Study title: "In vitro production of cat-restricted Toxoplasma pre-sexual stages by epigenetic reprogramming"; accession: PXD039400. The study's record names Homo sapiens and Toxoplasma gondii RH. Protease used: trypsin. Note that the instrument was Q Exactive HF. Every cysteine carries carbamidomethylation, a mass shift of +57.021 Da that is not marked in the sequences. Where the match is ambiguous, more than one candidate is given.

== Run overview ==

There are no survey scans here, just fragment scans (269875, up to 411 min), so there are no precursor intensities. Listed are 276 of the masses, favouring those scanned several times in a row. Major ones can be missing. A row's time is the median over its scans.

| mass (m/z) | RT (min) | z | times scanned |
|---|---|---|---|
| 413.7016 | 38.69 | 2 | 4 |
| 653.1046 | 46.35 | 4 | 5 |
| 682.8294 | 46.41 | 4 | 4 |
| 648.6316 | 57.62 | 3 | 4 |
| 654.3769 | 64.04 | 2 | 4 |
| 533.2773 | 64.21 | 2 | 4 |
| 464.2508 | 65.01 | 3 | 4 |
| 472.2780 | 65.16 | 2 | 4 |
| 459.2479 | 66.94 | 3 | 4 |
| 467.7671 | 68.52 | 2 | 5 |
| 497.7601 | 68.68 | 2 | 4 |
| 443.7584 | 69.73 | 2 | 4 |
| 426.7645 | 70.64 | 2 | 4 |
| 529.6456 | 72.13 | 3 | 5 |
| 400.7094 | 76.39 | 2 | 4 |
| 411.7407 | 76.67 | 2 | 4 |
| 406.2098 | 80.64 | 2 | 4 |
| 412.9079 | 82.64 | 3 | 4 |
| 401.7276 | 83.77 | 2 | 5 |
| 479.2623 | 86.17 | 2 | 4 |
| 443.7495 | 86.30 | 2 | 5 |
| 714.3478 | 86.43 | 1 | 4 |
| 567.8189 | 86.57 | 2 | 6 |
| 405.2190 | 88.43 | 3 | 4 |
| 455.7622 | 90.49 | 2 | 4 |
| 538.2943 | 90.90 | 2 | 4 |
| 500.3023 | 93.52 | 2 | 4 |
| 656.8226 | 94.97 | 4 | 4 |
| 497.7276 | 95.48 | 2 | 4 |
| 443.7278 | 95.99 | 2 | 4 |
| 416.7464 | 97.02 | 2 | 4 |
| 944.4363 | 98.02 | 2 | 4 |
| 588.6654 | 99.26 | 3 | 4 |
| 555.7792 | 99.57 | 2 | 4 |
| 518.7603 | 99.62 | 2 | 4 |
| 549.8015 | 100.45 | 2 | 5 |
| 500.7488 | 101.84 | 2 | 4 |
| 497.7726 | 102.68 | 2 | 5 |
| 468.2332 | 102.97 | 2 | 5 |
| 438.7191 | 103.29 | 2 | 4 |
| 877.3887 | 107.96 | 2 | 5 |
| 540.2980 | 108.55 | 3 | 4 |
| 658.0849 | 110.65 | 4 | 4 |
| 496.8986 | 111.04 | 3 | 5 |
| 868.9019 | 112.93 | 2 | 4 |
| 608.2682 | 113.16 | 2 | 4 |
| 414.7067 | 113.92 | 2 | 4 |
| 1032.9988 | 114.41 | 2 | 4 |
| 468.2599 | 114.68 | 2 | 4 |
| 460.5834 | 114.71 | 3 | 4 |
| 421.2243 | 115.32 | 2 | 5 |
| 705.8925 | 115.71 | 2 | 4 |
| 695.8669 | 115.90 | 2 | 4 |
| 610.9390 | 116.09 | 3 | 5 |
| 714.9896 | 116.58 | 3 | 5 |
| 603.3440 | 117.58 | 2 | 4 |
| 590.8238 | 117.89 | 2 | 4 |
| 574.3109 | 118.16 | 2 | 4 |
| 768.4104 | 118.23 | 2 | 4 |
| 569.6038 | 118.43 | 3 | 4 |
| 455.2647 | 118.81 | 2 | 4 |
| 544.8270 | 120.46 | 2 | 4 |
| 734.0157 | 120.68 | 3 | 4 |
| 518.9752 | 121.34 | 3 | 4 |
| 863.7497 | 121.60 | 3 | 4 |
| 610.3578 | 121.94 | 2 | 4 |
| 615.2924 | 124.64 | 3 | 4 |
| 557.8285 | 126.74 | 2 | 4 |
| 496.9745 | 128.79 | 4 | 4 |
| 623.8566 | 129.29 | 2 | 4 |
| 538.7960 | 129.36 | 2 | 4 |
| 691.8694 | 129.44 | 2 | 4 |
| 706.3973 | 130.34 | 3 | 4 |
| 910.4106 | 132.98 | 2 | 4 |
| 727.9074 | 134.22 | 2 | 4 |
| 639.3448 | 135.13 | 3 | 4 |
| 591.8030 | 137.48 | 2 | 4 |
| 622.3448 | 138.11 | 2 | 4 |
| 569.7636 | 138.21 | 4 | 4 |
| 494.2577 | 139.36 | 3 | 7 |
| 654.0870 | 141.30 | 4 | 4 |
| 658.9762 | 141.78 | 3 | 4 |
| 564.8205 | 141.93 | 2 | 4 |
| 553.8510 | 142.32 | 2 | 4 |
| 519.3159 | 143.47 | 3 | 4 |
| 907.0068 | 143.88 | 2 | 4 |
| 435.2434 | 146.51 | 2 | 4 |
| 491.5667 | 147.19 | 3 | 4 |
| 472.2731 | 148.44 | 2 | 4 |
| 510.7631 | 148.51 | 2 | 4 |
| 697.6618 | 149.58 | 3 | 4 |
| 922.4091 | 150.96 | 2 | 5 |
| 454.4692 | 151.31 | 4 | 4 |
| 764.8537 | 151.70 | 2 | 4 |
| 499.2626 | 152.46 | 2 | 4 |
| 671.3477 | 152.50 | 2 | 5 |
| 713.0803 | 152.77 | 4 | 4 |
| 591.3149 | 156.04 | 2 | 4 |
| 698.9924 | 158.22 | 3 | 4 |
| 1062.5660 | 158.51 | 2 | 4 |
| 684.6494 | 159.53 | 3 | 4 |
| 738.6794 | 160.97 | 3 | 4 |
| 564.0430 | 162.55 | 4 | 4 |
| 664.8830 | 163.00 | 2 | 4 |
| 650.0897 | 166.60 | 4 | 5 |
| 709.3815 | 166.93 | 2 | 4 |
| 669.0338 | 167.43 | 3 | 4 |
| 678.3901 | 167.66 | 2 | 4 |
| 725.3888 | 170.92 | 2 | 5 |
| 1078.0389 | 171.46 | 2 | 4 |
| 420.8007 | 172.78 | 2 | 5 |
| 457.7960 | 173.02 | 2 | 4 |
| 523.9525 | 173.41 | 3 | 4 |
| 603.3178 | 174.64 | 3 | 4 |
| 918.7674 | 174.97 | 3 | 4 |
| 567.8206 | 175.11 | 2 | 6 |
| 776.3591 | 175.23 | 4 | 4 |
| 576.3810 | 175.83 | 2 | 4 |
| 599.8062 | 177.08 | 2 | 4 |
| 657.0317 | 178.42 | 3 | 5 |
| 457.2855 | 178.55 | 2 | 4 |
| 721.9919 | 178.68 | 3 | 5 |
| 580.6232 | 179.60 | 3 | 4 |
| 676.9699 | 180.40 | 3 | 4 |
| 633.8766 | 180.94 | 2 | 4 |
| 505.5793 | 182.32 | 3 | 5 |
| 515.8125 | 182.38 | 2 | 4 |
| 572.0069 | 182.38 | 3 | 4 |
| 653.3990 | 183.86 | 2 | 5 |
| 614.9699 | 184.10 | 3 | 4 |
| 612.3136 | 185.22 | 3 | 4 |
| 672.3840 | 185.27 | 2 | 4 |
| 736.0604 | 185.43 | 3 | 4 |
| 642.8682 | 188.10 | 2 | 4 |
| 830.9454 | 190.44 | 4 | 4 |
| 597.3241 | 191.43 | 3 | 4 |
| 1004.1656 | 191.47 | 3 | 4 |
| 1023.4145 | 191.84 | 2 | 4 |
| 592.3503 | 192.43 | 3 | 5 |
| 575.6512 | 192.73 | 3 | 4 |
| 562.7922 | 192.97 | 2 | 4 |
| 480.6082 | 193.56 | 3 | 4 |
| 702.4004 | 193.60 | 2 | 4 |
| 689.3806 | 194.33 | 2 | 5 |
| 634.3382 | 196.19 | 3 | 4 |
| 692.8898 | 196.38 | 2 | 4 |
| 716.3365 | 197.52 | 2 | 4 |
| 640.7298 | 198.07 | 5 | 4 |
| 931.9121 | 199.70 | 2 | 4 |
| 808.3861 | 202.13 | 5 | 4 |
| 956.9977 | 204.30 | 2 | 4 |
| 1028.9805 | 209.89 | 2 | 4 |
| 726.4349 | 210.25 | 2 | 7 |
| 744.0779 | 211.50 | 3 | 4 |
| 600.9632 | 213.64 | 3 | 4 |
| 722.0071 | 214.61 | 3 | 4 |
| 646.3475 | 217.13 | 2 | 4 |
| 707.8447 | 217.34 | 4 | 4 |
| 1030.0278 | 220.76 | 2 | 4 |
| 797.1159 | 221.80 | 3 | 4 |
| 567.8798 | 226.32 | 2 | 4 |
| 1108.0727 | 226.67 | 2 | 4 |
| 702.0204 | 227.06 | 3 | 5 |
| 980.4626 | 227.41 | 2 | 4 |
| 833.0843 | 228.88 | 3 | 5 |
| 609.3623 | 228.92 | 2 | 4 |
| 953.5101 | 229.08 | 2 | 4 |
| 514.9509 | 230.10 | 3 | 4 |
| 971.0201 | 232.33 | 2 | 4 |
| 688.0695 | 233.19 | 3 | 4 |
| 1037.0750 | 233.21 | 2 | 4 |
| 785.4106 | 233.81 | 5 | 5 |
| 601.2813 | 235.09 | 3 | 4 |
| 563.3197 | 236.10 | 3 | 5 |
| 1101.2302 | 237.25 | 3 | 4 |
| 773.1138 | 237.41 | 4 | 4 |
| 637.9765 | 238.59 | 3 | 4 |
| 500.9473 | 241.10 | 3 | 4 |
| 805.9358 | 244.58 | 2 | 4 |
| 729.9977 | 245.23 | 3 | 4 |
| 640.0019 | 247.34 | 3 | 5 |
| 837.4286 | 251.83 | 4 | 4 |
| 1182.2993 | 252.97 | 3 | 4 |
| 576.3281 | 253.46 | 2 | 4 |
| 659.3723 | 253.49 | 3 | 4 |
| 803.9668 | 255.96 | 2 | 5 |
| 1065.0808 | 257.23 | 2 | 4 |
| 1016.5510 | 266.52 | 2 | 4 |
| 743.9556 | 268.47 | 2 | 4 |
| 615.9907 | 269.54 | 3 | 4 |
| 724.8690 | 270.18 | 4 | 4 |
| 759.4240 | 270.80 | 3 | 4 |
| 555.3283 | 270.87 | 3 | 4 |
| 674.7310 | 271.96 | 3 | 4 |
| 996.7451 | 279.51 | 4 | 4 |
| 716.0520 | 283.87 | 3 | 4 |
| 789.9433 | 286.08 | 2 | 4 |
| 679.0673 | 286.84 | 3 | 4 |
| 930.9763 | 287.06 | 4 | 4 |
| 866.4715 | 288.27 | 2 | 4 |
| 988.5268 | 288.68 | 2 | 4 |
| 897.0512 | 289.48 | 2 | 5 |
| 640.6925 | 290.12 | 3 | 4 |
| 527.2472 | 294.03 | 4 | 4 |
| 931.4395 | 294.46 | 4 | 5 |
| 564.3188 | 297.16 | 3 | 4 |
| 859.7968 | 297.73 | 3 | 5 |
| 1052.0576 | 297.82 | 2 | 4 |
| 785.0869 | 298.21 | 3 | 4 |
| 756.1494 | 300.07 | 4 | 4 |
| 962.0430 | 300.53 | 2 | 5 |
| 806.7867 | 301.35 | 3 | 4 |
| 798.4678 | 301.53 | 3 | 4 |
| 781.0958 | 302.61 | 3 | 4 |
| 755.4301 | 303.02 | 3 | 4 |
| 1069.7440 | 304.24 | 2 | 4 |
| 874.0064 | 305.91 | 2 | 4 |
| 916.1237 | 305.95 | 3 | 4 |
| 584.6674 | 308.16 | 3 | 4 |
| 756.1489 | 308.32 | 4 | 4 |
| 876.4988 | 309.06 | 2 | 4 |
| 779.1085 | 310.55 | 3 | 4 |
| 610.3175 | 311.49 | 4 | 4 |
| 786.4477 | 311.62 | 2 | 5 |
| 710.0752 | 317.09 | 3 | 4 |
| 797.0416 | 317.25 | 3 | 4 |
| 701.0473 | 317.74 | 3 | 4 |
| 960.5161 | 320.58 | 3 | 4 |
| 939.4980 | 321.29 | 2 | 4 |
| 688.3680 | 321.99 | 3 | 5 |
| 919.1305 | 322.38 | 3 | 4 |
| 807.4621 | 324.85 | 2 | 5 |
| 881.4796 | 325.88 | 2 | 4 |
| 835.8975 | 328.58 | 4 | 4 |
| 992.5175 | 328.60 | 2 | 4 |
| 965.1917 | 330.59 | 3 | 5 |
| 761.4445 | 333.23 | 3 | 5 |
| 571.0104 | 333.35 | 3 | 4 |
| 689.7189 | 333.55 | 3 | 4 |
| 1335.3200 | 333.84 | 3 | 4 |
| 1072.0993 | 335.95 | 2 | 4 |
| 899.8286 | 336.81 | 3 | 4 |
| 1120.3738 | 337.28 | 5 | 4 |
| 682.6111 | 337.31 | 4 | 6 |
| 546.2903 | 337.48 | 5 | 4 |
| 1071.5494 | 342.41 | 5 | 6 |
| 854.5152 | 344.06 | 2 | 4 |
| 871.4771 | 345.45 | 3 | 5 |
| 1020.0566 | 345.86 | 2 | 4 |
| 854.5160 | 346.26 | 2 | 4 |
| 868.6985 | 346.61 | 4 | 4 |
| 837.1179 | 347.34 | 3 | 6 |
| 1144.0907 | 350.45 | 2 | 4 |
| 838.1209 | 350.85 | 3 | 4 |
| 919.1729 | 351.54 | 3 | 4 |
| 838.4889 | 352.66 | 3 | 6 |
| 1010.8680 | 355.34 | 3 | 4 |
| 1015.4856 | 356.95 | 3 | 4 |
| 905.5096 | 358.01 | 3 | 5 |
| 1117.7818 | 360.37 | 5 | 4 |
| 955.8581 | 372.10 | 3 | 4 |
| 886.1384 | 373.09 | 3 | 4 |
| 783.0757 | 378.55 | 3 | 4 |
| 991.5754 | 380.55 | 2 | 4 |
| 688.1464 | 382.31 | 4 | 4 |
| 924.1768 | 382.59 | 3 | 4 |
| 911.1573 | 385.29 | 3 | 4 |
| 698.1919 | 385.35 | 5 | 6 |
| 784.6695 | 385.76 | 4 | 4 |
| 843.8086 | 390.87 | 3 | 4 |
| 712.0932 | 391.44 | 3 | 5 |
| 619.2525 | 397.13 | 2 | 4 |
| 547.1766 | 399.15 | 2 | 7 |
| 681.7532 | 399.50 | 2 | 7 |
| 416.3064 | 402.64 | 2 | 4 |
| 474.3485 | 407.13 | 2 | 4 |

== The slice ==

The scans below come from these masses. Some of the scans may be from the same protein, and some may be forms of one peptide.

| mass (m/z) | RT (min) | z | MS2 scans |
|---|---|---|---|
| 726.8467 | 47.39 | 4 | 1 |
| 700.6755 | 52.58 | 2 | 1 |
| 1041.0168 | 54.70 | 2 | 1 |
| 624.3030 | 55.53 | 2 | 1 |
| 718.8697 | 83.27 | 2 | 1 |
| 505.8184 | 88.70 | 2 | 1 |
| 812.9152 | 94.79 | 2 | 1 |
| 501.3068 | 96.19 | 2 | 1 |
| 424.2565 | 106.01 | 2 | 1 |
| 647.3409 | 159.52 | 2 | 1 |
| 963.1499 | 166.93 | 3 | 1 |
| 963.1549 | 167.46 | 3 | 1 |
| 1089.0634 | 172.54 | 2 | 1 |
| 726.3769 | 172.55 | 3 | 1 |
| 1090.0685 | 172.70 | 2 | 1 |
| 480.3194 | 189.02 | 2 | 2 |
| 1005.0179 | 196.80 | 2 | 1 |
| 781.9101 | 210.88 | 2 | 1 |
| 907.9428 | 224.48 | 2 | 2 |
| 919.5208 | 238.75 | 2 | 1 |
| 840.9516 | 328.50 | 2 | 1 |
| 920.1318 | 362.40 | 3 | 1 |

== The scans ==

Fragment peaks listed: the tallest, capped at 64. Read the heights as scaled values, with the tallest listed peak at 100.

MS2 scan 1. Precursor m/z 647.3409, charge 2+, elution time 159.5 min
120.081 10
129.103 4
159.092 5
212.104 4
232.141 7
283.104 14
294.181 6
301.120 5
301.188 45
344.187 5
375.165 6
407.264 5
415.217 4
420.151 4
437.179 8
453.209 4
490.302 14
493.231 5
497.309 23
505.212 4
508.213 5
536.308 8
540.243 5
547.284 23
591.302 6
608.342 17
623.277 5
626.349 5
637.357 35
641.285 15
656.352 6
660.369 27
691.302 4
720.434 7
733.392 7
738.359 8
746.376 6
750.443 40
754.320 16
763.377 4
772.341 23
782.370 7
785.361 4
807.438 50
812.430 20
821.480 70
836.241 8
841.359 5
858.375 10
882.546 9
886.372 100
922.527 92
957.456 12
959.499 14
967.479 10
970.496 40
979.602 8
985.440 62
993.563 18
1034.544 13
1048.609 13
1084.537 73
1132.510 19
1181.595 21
Peptide matches:
1. EGNATAITELFK (secure, 99%)
Source protein: Fusaric acid resistance-like protein (BN1205_032610, V4Z9B7, Toxoplasma gondii)
Labelled peaks: 294.181 y2; 407.264 y3; 536.308 y4; 637.357 y5; 750.443 y6; 821.480 y7; 922.527 y8; 993.563 y9; 129.103 y1-H2O; 283.104 b3-H2O; 415.217 AITE internal; 120.081 imm. F

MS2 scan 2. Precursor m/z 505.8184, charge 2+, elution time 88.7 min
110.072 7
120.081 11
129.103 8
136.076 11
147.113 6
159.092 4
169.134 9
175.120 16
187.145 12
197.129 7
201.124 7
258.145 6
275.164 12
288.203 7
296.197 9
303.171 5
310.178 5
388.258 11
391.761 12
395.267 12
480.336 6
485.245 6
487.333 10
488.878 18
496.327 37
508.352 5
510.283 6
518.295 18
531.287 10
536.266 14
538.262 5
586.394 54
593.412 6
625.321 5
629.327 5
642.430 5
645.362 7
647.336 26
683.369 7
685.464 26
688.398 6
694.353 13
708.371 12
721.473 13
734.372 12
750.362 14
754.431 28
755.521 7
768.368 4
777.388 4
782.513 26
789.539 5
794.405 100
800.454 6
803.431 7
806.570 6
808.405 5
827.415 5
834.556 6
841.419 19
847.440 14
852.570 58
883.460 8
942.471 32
Peptide matches:
1. IDPVVVLQK (secure, 99%)
Source protein: Fusaric acid resistance-like protein (BN1205_032610, V4Z9B7, Toxoplasma gondii)
Labelled peaks: 147.113 y1; 388.258 y3; 586.394 y5; 685.464 y6; 782.513 y7; 391.761 y7²⁺; 129.103 y1-H2O; 258.145 y2-NH3; 201.124 a2
Further peaks fit a co-eluting peptide: RPLILQLR/2 at m/z 504.84, with 175.120 y1; 288.203 y2; 593.412 b5; 642.430 y5; 721.473 b6; 755.521 y6; 834.556 b7; 852.570 y7

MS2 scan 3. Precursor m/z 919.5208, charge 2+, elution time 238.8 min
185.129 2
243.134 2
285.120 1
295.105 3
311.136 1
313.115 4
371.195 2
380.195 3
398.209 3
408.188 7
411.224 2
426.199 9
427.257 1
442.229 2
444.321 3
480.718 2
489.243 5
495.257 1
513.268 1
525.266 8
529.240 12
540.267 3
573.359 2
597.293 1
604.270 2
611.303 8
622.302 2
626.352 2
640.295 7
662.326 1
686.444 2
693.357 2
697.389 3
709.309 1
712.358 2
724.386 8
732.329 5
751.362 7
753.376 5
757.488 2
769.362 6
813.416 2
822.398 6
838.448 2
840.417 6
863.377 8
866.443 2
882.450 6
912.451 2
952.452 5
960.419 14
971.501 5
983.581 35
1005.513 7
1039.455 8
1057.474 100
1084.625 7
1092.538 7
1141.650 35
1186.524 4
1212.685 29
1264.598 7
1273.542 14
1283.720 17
Peptide matches:
1. ALLEQAAGTPEALEAIIK (secure, 99%)
Source protein: Fusaric acid resistance-like protein (BN1205_032610, V4Z9B7, Toxoplasma gondii)
Labelled peaks: 444.321 y4; 573.359 y5; 686.444 y6; 757.488 y7; 983.581 y9; 1084.625 y10; 1141.650 y11; 1212.685 y12; 1283.720 y13; 185.129 b2; 427.257 b4; 626.352 b6; 697.389 b7; 371.195 LEQ internal; 411.224 PEAL internal; 442.229 LEQA internal; 540.267 PEALE internal; 611.303 PEALEA internal

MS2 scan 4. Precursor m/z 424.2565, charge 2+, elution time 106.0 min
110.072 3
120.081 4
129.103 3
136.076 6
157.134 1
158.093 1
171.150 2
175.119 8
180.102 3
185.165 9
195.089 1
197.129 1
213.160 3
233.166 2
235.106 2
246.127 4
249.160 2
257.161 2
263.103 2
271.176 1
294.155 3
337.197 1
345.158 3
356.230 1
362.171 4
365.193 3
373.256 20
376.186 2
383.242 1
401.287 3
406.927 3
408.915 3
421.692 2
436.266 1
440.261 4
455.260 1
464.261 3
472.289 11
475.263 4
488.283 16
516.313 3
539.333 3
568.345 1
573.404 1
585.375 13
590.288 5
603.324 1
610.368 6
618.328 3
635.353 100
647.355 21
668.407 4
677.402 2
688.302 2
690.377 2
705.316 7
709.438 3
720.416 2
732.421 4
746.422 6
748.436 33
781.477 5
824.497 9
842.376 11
Peptide matches:
1. VLFDVVR (secure, 99%)
Source protein: Fusaric acid resistance-like protein (BN1205_032610, V4Z9B7, Toxoplasma gondii)
Labelled peaks: 175.119 y1; 373.256 y3; 488.283 y4; 635.353 y5; 748.436 y6; 213.160 b2; 158.093 y1-NH3; 257.161 y2-NH3; 356.230 y3-NH3; 618.328 y5-NH3; 185.165 a2; 263.103 FD internal; 362.171 FDV internal; 376.186 LFD internal; 120.081 imm. F
Further peaks fit a co-eluting peptide: YALKDFLHDDNSVR/4 at m/z 423.97, with 235.106 b2; 475.263 y4; 590.288 y5; 705.316 y6; 842.376 y7

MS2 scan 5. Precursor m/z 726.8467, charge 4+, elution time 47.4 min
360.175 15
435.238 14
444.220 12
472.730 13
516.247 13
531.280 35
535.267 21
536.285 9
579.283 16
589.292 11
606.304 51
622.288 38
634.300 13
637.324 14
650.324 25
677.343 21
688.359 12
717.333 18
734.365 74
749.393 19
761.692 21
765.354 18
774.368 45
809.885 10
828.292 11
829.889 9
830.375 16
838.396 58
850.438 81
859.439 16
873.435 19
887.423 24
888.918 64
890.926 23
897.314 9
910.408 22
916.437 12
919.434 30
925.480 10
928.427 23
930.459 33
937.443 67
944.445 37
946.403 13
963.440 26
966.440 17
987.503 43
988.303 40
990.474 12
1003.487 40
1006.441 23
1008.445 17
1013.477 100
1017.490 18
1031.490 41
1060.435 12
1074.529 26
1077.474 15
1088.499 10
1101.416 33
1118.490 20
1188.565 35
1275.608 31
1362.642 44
Peptide matches:
1. HRPACPPAGSPTGAGGASSNSHTVNTPYR (secure, 99%)
Source protein: Fusaric acid resistance-like protein (BN1205_032610, V4Z9B7, Toxoplasma gondii)
Labelled peaks: 435.238 y3; 536.285 y4; 650.324 y5; 749.393 y6; 850.438 y7; 987.503 y8; 1074.529 y9; 1188.565 y10; 1275.608 y11; 1362.642 y12; 717.333 y13²⁺; 774.368 y15²⁺; 809.885 y16²⁺; 838.396 y17²⁺; 888.918 y18²⁺; 937.443 y19²⁺; 761.692 y24³⁺; 622.288 b5; 360.175 b6²⁺; 887.423 b8; 444.220 b8²⁺; 944.445 b9; 472.730 b9²⁺; 1031.490 b10; 516.247 b10²⁺; 765.354 y15-H2O²⁺; 829.889 y17-NH3²⁺; 928.427 y19-H2O²⁺; 1013.477 b10-H2O; 859.439 a8; 1003.487 a10
Further peaks fit a co-eluting peptide: GGCAEHTDCINNDGAAVTCR/3 at m/z 726.63, with 535.267 y4; 606.304 y5; 677.343 y6; 734.365 y7; 828.292 b8; 1077.474 y10; 1101.416 b10

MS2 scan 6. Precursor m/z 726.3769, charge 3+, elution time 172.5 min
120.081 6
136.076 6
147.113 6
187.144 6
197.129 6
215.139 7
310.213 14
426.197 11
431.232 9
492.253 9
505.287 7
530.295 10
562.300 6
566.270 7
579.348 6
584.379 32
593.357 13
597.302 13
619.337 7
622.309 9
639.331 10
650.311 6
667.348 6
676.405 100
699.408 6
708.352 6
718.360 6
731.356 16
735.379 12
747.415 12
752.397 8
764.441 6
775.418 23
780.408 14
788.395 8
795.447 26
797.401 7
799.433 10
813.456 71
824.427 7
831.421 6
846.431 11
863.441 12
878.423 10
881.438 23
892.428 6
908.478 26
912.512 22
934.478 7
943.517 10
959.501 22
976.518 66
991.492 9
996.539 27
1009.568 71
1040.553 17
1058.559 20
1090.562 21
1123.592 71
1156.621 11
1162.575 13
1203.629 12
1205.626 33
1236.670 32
Peptide matches:
1. TVQYFLEASEPVNDPVLQK (secure, 99%)
Source protein: Fusaric acid resistance-like protein (BN1205_032610, V4Z9B7, Toxoplasma gondii)
Labelled peaks: 147.113 y1; 584.379 y5; 699.408 y6; 813.456 y7; 912.512 y8; 1009.568 y9; 505.287 y9²⁺; 492.253 b4; 752.397 b6; 881.438 b7; 795.447 y7-H2O; 735.379 b6-NH3; 863.441 b7-H2O; 934.478 b8-H2O; 310.213 PVL internal; 426.197 PVND internal; 120.081 imm. F; 136.076 imm. Y
Further peaks fit a co-eluting peptide: LTLFYHPSVFVK/2 at m/z 725.91, with 215.139 b2; 579.348 y5; 676.405 y6; 775.418 b6; 959.501 b8; 1123.592 y9

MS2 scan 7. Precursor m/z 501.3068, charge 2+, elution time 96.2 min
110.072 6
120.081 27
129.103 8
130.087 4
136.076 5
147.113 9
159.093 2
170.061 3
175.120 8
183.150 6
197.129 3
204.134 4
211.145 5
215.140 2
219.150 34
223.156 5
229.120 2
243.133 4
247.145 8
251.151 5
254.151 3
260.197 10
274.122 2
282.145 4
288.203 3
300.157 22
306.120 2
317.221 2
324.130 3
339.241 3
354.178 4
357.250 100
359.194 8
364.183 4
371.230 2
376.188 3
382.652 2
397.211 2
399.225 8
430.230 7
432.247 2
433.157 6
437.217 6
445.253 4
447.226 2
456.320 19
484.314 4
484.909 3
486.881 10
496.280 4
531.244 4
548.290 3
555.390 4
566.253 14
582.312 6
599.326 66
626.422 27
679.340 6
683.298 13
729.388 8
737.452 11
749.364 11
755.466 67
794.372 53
Peptide matches:
1. FVEAVVPLK (secure, 99%)
Source protein: Fusaric acid resistance-like protein (BN1205_032610, V4Z9B7, Toxoplasma gondii)
Labelled peaks: 147.113 y1; 260.197 y2; 357.250 y3; 456.320 y4; 555.390 y5; 626.422 y6; 755.466 y7; 247.145 b2; 376.188 b3; 447.226 b4; 129.103 y1-H2O; 130.087 y1-NH3; 339.241 y3-H2O; 737.452 y7-H2O; 219.150 a2; 183.150 PL-CO internal; 197.129 VP internal; 211.145 PL internal; 229.120 VE internal; 282.145 VEA-H2O internal; 300.157 VEA internal; 399.225 VEAV internal; 120.081 imm. F

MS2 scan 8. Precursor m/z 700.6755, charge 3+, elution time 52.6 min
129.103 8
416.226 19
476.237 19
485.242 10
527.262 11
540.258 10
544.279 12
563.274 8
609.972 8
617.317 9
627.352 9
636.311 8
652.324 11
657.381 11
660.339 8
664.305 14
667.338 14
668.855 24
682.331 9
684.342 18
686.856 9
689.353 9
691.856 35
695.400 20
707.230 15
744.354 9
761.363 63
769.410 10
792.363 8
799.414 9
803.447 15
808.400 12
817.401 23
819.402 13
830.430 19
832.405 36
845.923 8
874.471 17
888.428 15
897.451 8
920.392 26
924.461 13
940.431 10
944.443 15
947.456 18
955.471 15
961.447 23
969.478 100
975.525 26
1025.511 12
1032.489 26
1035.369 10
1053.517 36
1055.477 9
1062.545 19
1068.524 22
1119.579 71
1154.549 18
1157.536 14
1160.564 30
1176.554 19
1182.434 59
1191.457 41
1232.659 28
Peptide matches:
1. QARPGSSLGDVAEAPTQQCK (probable, 90%)
Source protein: Fusaric acid resistance-like protein (BN1205_032610, V4Z9B7, Toxoplasma gondii)
Labelled peaks: 664.305 y5; 761.363 y6; 832.405 y7; 961.447 y8; 1032.489 y9; 684.342 b7; 969.478 b10; 485.242 b10²⁺; 1068.524 b11; 897.451 b18²⁺; 129.103 y1-H2O; 476.237 b10-H2O²⁺; 888.428 b18-H2O²⁺
Further peaks fit a co-eluting peptide: APLGSTASSNAVAVR/2 at m/z 700.88, with 874.471 y9; 975.525 y10; 1119.579 y12; 1232.659 y13

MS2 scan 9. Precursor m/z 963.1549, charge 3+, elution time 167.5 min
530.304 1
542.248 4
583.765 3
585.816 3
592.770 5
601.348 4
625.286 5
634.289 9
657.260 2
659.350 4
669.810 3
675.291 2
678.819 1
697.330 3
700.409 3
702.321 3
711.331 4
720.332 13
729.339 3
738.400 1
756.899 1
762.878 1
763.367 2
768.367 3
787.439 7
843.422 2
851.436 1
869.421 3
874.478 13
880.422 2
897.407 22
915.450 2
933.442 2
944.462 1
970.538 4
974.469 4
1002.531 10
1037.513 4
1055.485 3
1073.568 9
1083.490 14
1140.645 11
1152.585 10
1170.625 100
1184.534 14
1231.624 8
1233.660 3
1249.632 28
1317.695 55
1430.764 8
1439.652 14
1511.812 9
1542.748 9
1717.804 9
Peptide matches:
1. RPEGQEAEWTTATIFPAQSSVAANVAR (secure, 99%)
Source protein: Fusaric acid resistance-like protein (BN1205_032610, V4Z9B7, Toxoplasma gondii)
Labelled peaks: 530.304 y5; 601.348 y6; 700.409 y7; 787.439 y8; 874.478 y9; 1002.531 y10; 1073.568 y11; 1170.625 y12; 585.816 y12²⁺; 1317.695 y13; 659.350 y13²⁺; 1430.764 y14; 697.330 b6; 768.367 b7; 897.407 b8; 1083.490 b9; 542.248 b9²⁺; 1184.534 b10; 592.770 b10²⁺; 678.819 b12²⁺; 729.339 b13²⁺; 1717.804 b15; 583.765 b10-H2O²⁺; 634.289 b11-H2O²⁺; 669.810 b12-H2O²⁺; 1439.652 b13-H2O; 720.332 b13-H2O²⁺; 1055.485 a9

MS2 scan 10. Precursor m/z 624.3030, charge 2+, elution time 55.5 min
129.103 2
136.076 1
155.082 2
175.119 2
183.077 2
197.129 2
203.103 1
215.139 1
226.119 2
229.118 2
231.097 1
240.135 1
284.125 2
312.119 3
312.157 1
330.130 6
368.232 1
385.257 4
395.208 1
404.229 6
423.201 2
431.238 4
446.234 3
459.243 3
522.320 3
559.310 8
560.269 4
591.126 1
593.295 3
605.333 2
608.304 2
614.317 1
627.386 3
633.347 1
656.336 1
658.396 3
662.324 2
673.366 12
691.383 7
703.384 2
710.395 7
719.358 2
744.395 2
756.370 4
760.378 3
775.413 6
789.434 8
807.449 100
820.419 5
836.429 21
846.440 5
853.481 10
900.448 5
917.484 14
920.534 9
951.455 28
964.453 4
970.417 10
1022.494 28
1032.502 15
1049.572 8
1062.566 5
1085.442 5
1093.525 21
Peptide matches:
1. GPAADYLEAGQR (probable, 90%)
Source protein: Fusaric acid resistance-like protein (BN1205_032610, V4Z9B7, Toxoplasma gondii)
Labelled peaks: 175.119 y1; 431.238 y4; 673.366 y6; 836.429 y7; 951.455 y8; 1022.494 y9; 1093.525 y10; 155.082 b2; 226.119 b3; 656.336 y6-NH3; 240.135 PAA internal; 136.076 imm. Y

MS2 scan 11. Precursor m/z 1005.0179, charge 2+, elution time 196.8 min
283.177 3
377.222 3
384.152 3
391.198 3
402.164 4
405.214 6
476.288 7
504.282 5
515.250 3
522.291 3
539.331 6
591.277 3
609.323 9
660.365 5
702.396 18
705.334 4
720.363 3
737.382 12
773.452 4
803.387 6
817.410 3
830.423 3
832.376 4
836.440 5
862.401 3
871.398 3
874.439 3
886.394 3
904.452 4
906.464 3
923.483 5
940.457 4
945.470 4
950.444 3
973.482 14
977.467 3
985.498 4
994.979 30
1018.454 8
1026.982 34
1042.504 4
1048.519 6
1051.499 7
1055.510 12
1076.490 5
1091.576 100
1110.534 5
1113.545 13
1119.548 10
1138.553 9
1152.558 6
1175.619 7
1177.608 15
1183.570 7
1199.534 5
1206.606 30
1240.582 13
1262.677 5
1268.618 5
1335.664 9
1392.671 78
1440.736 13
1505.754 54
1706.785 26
Peptide matches:
1. VLAGYLGEDPASVQSFIDK (secure, 99%)
Source protein: Fusaric acid resistance-like protein (BN1205_032610, V4Z9B7, Toxoplasma gondii)
Labelled peaks: 522.291 y4; 609.323 y5; 737.382 y6; 836.440 y7; 923.483 y8; 1091.576 y10; 1206.606 y11; 1392.671 y13; 1505.754 y14; 504.282 b5; 720.363 y6-NH3; 906.464 y8-NH3; 476.288 a5; 391.198 GYLG internal; 405.214 LAGY internal
Further peaks fit a co-eluting peptide: SGDAAIVDMVPGKPM(ox)CVESFSDYPPLGR/3 at m/z 1004.47, with 402.164 b5; 515.250 b6; 539.331 y5; 702.396 y6; 904.452 y8; 1138.553 y10

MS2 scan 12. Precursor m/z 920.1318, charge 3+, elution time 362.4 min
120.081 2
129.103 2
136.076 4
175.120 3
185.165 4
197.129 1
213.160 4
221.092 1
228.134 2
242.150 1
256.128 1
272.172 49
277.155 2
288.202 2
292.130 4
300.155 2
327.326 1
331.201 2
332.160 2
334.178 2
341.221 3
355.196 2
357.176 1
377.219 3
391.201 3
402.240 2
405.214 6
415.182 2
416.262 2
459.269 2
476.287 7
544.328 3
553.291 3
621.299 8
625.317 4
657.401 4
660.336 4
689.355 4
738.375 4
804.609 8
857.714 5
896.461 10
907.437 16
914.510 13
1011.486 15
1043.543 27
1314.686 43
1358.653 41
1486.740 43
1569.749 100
Peptide matches:
1. VLAGYLGEDPASVQSFIDKFFSDPR (probable, 90%)
Source protein: Fusaric acid resistance-like protein (BN1205_032610, V4Z9B7, Toxoplasma gondii)
Labelled peaks: 175.120 y1; 272.172 y2; 621.299 y5; 896.461 y7; 1011.486 y8; 1358.653 y11; 1486.740 y12; 213.160 b2; 341.221 b4; 185.165 a2; 242.150 LAG internal; 256.128 PAS internal; 292.130 AGY internal; 300.155 LGE internal; 334.178 GYL internal; 355.196 PASV internal; 391.201 DKF internal; 405.214 LAGY internal; 415.182 LGED internal; 120.081 imm. F; 136.076 imm. Y

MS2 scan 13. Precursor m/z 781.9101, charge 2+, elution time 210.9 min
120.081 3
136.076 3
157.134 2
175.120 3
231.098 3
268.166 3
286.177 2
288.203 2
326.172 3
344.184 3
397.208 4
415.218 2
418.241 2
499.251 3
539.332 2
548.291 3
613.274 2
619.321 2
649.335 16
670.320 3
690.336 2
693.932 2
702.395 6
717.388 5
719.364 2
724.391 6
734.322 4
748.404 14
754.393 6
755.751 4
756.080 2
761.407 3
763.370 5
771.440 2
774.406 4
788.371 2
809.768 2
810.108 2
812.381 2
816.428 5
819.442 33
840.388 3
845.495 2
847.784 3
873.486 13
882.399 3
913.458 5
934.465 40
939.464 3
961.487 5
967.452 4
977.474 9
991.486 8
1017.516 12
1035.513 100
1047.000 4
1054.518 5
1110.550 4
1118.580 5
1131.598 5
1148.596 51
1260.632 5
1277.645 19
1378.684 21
Peptide matches:
1. ALTELTDAVTMELR (secure, 99%)
Source protein: Fusaric acid resistance-like protein (BN1205_032610, V4Z9B7, Toxoplasma gondii)
Labelled peaks: 175.120 y1; 288.203 y2; 548.291 y4; 649.335 y5; 748.404 y6; 819.442 y7; 934.465 y8; 1035.513 y9; 1148.596 y10; 1277.645 y11; 1378.684 y12; 286.177 b3; 415.218 b4; 1017.516 y9-H2O; 1260.632 y11-NH3; 268.166 b3-H2O; 397.208 b4-H2O; 157.134 a2; 231.098 TE internal; 326.172 LTE-H2O internal; 344.184 LTE internal

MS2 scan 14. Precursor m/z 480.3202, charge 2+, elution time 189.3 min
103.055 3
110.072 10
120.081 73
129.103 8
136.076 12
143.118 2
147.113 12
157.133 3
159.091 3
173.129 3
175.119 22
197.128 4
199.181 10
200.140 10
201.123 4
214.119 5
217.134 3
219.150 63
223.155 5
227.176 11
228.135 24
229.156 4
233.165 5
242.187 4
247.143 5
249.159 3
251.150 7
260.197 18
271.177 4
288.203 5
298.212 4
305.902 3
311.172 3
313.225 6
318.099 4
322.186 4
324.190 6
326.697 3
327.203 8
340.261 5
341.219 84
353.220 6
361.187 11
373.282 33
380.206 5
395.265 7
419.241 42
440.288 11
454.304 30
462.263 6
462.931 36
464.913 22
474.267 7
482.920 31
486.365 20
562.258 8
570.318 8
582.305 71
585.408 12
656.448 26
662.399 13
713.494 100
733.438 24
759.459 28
Peptide matches:
1. FVNLIILK (secure, 99%)
Source protein: Fusaric acid resistance-like protein (BN1205_032610, V4Z9B7, Toxoplasma gondii)
Labelled peaks: 147.113 y1; 260.197 y2; 373.282 y3; 486.365 y4; 713.494 y6; 247.143 b2; 361.187 b3; 474.267 b4; 129.103 y1-H2O; 242.187 y2-H2O; 219.150 a2; 327.203 VNL internal; 340.261 LII internal; 341.219 NLI internal; 440.288 VNLI internal; 454.304 NLII internal; 120.081 imm. F

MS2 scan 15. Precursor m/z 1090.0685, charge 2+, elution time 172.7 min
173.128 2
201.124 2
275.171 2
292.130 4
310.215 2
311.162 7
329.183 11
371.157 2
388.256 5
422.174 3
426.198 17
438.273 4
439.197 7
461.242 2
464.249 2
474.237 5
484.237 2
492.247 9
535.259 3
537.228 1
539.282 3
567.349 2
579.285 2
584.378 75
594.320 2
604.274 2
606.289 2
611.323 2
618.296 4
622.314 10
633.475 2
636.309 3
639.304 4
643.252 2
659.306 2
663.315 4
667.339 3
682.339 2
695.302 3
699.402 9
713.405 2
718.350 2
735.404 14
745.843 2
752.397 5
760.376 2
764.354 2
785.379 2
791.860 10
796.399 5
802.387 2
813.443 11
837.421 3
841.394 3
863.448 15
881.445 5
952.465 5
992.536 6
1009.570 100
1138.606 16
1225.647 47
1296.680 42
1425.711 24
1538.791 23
Peptide matches:
1. TVQYFLEASEPVNDPVLQK as its M+2 isotope (secure, 99%)
Source protein: Fusaric acid resistance-like protein (BN1205_032610, V4Z9B7, Toxoplasma gondii)
Labelled peaks: 275.171 y2; 388.256 y3; 584.378 y5; 699.402 y6; 813.443 y7; 1009.570 y9; 1138.606 y10; 1225.647 y11; 1296.680 y12; 1425.711 y13; 1538.791 y14; 201.124 b2; 329.183 b3; 492.247 b4; 639.304 b5; 752.397 b6; 881.445 b7; 952.465 b8; 567.349 y5-NH3; 992.536 y9-NH3; 474.237 b4-H2O; 173.128 a2; 464.249 a4; 611.323 a5; 292.130 QY internal; 310.215 PVL internal; 426.198 PVND internal; 438.273 PVLQ internal; 439.197 QYF internal; 461.242 FLEA internal

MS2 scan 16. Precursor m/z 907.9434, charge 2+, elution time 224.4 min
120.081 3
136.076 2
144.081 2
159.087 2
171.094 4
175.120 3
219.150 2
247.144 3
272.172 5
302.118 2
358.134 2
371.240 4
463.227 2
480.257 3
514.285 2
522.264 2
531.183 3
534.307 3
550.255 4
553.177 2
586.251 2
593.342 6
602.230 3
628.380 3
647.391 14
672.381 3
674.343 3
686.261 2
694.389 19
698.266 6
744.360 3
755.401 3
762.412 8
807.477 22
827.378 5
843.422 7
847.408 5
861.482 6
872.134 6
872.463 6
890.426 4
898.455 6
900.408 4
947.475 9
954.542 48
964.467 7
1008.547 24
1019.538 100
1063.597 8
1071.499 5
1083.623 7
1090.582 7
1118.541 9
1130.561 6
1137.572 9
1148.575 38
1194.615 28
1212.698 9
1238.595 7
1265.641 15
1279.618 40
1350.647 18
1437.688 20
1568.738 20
Peptide matches:
1. VFMSAMEPYMLSVGPR (probable, 90%)
Source protein: Fusaric acid resistance-like protein (BN1205_032610, V4Z9B7, Toxoplasma gondii)
Labelled peaks: 175.120 y1; 272.172 y2; 628.380 y6; 1019.538 y9; 1148.575 y10; 1279.618 y11; 1350.647 y12; 1437.688 y13; 1568.738 y14; 247.144 b2; 1130.561 y10-H2O; 219.150 a2; 120.081 imm. F; 136.076 imm. Y

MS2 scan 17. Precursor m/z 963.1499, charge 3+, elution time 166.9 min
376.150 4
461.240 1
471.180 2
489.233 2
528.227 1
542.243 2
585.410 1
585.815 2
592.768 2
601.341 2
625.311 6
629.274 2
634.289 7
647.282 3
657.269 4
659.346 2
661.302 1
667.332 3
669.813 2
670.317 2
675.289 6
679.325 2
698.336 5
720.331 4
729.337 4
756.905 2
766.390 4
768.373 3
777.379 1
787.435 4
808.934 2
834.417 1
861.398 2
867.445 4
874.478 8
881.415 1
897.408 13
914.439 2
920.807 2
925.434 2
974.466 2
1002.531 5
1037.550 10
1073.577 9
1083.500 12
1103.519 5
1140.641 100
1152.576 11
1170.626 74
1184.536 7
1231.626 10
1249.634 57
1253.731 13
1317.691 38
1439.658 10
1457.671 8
The same precursor as scan 9. Shared peaks include that scan's y8, y9, y10, y11, y12, y12²⁺, y13 and y13²⁺.
Peptide matches:
1. RPEGQEAEWTTATIFPAQSSVAANVAR (probable, 90%)
Source protein: Fusaric acid resistance-like protein (BN1205_032610, V4Z9B7, Toxoplasma gondii)
Labelled peaks: 601.341 y6; 787.435 y8; 874.478 y9; 1002.531 y10; 1073.577 y11; 1170.626 y12; 585.815 y12²⁺; 1317.691 y13; 659.346 y13²⁺; 768.373 b7; 897.408 b8; 1083.500 b9; 542.243 b9²⁺; 1184.536 b10; 592.768 b10²⁺; 1457.671 b13; 729.337 b13²⁺; 679.325 b6-H2O; 634.289 b11-H2O²⁺; 669.813 b12-H2O²⁺; 1439.658 b13-H2O; 720.331 b13-H2O²⁺; 777.379 b14-NH3²⁺; 670.317 b12-H2O²⁺ iso1

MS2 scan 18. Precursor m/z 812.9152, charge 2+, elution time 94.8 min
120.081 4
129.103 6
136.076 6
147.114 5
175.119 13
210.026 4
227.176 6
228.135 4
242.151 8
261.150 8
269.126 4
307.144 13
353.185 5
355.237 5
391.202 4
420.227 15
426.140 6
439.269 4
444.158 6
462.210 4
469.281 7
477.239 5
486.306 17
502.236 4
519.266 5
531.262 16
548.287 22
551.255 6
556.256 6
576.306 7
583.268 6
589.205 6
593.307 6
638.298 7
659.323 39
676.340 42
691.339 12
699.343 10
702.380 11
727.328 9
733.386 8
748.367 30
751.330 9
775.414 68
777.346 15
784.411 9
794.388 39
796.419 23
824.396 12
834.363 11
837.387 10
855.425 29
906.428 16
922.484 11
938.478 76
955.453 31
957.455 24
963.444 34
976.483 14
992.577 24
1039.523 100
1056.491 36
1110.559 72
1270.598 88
Peptide matches:
1. LLQCATYVQQLCK (secure, 99%)
Source protein: Fusaric acid resistance-like protein (BN1205_032610, V4Z9B7, Toxoplasma gondii)
Labelled peaks: 147.114 y1; 307.144 y2; 420.227 y3; 548.287 y4; 676.340 y5; 775.414 y6; 938.478 y7; 1039.523 y8; 1110.559 y9; 1270.598 y10; 227.176 b2; 355.237 b3; 129.103 y1-H2O; 531.262 y4-NH3; 659.323 y5-NH3; 228.135 VQ internal; 242.151 LQ internal; 469.281 VQQL internal; 136.076 imm. Y

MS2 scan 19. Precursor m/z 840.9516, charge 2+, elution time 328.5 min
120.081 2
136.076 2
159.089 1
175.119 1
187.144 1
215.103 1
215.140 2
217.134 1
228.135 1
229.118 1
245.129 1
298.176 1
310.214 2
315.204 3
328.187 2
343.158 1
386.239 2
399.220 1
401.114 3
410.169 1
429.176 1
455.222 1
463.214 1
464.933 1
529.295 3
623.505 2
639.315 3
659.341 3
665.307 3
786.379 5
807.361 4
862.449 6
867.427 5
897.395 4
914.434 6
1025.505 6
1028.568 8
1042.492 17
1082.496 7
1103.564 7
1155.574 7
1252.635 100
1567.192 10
Peptide matches:
1. LTITPLQQFMFWR (secure, 99%)
Source protein: Fusaric acid resistance-like protein (BN1205_032610, V4Z9B7, Toxoplasma gondii)
Labelled peaks: 175.119 y1; 639.315 y4; 786.379 y5; 914.434 y6; 1042.492 y7; 1155.574 y8; 1252.635 y9; 215.140 b2; 310.214 b3-H2O; 187.144 a2; 120.081 imm. F

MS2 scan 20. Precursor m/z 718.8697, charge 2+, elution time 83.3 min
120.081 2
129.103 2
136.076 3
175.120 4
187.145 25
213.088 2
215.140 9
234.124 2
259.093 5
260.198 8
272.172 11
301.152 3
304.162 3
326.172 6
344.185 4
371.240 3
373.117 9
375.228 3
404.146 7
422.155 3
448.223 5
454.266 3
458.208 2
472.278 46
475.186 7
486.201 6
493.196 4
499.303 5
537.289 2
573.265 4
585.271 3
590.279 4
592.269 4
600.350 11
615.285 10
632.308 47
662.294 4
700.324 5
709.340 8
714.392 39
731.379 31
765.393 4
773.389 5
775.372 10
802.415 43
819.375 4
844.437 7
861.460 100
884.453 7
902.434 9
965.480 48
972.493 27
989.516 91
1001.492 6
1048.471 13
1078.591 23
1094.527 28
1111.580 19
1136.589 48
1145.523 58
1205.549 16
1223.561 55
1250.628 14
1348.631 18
Peptide matches:
1. VSNFQFNTQVPR (secure, 99%)
Source protein: Fusaric acid resistance-like protein (BN1205_032610, V4Z9B7, Toxoplasma gondii)
Labelled peaks: 175.120 y1; 272.172 y2; 371.240 y3; 499.303 y4; 600.350 y5; 714.392 y6; 861.460 y7; 989.516 y8; 1136.589 y9; 1250.628 y10; 301.152 b3; 448.223 b4; 844.437 y7-NH3; 972.493 y8-NH3; 819.375 b7-H2O; 1048.471 b9-H2O; 120.081 imm. F

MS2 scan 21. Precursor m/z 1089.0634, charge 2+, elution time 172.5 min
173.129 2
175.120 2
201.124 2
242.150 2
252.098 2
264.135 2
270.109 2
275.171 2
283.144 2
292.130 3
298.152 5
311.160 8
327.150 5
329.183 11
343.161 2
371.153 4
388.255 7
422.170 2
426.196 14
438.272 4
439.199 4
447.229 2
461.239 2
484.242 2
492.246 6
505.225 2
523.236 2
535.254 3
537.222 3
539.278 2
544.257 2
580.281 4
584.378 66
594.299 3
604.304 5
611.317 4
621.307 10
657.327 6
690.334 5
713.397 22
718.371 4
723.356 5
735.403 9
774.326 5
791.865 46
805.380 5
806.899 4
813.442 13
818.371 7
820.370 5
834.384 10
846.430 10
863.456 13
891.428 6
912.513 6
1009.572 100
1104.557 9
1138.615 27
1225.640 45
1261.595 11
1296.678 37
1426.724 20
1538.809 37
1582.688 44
The same neutral mass as scan 6, at another charge and at about the same time. Recurring here: that scan's b4, y5, y7, y8 and y9.
Peptide matches:
1. TVQYFLEASEPVNDPVLQK (secure, 99%)
Source protein: Fusaric acid resistance-like protein (BN1205_032610, V4Z9B7, Toxoplasma gondii)
Labelled peaks: 275.171 y2; 388.255 y3; 584.378 y5; 813.442 y7; 912.513 y8; 1009.572 y9; 1138.615 y10; 1225.640 y11; 1296.678 y12; 1538.809 y14; 201.124 b2; 329.183 b3; 492.246 b4; 621.307 b5-H2O; 173.129 a2; 242.150 LQ internal; 264.135 QY-CO internal; 292.130 QY internal; 426.196 PVND internal; 438.272 PVLQ internal; 439.199 QYF internal; 461.239 FLEA internal

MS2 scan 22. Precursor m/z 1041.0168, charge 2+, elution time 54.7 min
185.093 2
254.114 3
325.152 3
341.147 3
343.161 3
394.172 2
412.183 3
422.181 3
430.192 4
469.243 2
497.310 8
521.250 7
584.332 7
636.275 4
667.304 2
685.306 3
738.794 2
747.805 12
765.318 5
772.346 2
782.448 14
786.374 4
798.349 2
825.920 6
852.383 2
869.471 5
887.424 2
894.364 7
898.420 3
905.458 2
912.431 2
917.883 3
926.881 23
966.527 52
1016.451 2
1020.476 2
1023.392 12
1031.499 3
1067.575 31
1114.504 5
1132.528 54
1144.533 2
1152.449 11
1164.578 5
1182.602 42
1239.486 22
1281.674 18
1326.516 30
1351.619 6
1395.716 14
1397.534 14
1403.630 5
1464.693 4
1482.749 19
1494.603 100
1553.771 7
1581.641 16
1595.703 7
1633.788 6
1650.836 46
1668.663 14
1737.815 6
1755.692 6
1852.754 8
Peptide matches:
1. SPSASPASNVDTPSPTSPVGPK as its M+1 isotope (secure, 99%)
Source protein: Fusaric acid resistance-like protein (BN1205_032610, V4Z9B7, Toxoplasma gondii)
Labelled peaks: 497.310 y5; 584.332 y6; 782.448 y8; 869.471 y9; 966.527 y10; 1067.575 y11; 1182.602 y12; 1281.674 y13; 1395.716 y14; 1482.749 y15; 1553.771 y16; 1650.836 y17; 825.920 y17²⁺; 185.093 b2; 343.161 b4; 430.192 b5; 685.306 b8; 898.420 b10; 1114.504 b12; 1164.578 y12-H2O; 1633.788 y17-NH3; 254.114 b3-H2O; 325.152 b4-H2O; 412.183 b5-H2O; 667.304 b8-H2O; 1031.499 precursor-H2O²⁺; 469.243 PASNV internal

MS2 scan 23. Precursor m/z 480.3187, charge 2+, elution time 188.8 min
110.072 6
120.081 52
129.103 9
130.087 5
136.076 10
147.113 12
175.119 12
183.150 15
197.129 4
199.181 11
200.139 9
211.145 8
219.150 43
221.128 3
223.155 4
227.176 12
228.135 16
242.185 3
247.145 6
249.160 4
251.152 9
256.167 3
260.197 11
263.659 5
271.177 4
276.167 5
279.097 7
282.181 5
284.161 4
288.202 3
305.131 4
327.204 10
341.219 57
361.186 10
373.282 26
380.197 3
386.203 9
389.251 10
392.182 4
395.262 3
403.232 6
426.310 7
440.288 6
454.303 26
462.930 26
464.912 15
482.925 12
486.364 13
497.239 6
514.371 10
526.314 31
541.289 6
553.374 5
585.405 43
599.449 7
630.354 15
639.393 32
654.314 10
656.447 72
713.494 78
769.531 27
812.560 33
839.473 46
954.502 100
The same precursor as scan 14. Recurring here: that scan's b2, b3, y1, y2, y3, y4 and y6.
Peptide matches:
1. FVNLIILK (secure, 99%)
Source protein: Fusaric acid resistance-like protein (BN1205_032610, V4Z9B7, Toxoplasma gondii)
Labelled peaks: 147.113 y1; 260.197 y2; 373.282 y3; 486.364 y4; 599.449 y5; 713.494 y6; 812.560 y7; 247.145 b2; 361.186 b3; 129.103 y1-H2O; 130.087 y1-NH3; 242.185 y2-H2O; 219.150 a2; 327.204 VNL internal; 341.219 NLI internal; 440.288 VNLI internal; 454.303 NLII internal; 120.081 imm. F

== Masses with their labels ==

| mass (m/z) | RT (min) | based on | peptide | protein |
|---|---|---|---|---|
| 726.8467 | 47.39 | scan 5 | HRPACPPAGSPTGAGGASSNSHTVNTPYR | Fusaric acid resistance-like protein (V4Z9B7) |
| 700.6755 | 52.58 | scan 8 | QARPGSSLGDVAEAPTQQCK | Fusaric acid resistance-like protein (V4Z9B7) |
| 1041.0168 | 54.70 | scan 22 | SPSASPASNVDTPSPTSPVGPK as its M+1 isotope | Fusaric acid resistance-like protein (V4Z9B7) |
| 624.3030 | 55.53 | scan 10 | GPAADYLEAGQR | Fusaric acid resistance-like protein (V4Z9B7) |
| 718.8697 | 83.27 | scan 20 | VSNFQFNTQVPR | Fusaric acid resistance-like protein (V4Z9B7) |
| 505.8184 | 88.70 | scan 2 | IDPVVVLQK | Fusaric acid resistance-like protein (V4Z9B7) |
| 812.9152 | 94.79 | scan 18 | LLQCATYVQQLCK | Fusaric acid resistance-like protein (V4Z9B7) |
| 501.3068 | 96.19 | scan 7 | FVEAVVPLK | Fusaric acid resistance-like protein (V4Z9B7) |
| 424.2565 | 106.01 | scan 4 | VLFDVVR | Fusaric acid resistance-like protein (V4Z9B7) |
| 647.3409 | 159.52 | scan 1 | EGNATAITELFK | Fusaric acid resistance-like protein (V4Z9B7) |
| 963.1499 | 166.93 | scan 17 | RPEGQEAEWTTATIFPAQSSVAANVAR | Fusaric acid resistance-like protein (V4Z9B7) |
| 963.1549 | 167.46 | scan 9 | RPEGQEAEWTTATIFPAQSSVAANVAR | Fusaric acid resistance-like protein (V4Z9B7) |
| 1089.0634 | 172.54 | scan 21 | TVQYFLEASEPVNDPVLQK | Fusaric acid resistance-like protein (V4Z9B7) |
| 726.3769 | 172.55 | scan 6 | TVQYFLEASEPVNDPVLQK | Fusaric acid resistance-like protein (V4Z9B7) |
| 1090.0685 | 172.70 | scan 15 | TVQYFLEASEPVNDPVLQK as its M+2 isotope | Fusaric acid resistance-like protein (V4Z9B7) |
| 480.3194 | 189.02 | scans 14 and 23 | FVNLIILK | Fusaric acid resistance-like protein (V4Z9B7) |
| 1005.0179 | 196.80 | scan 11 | VLAGYLGEDPASVQSFIDK | Fusaric acid resistance-like protein (V4Z9B7) |
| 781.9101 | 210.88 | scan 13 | ALTELTDAVTMELR | Fusaric acid resistance-like protein (V4Z9B7) |
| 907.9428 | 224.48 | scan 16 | VFMSAMEPYMLSVGPR | Fusaric acid resistance-like protein (V4Z9B7) |
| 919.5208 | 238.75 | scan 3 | ALLEQAAGTPEALEAIIK | Fusaric acid resistance-like protein (V4Z9B7) |
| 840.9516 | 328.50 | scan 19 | LTITPLQQFMFWR | Fusaric acid resistance-like protein (V4Z9B7) |
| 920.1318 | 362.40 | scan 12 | VLAGYLGEDPASVQSFIDKFFSDPR | Fusaric acid resistance-like protein (V4Z9B7) |

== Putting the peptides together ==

- Scans 1, 2, 3, 4, 5, 6, 7, 8, 9, 10, 11, 12, 13, 14, 15, 16, 17, 18, 19, 20, 21, 22 and 23: 19 peptides of Fusaric acid resistance-like protein (BN1205_032610, V4Z9B7, Toxoplasma gondii). These scans cover residues 16-42, 193-243, 261-269, 429-457, 498-506, 519-534, 548-567, 673-694, 884-896, 1122-1152, 1275-1286, 1361-1380, 1436-1447 and 1464-1477 of its 1600 residues.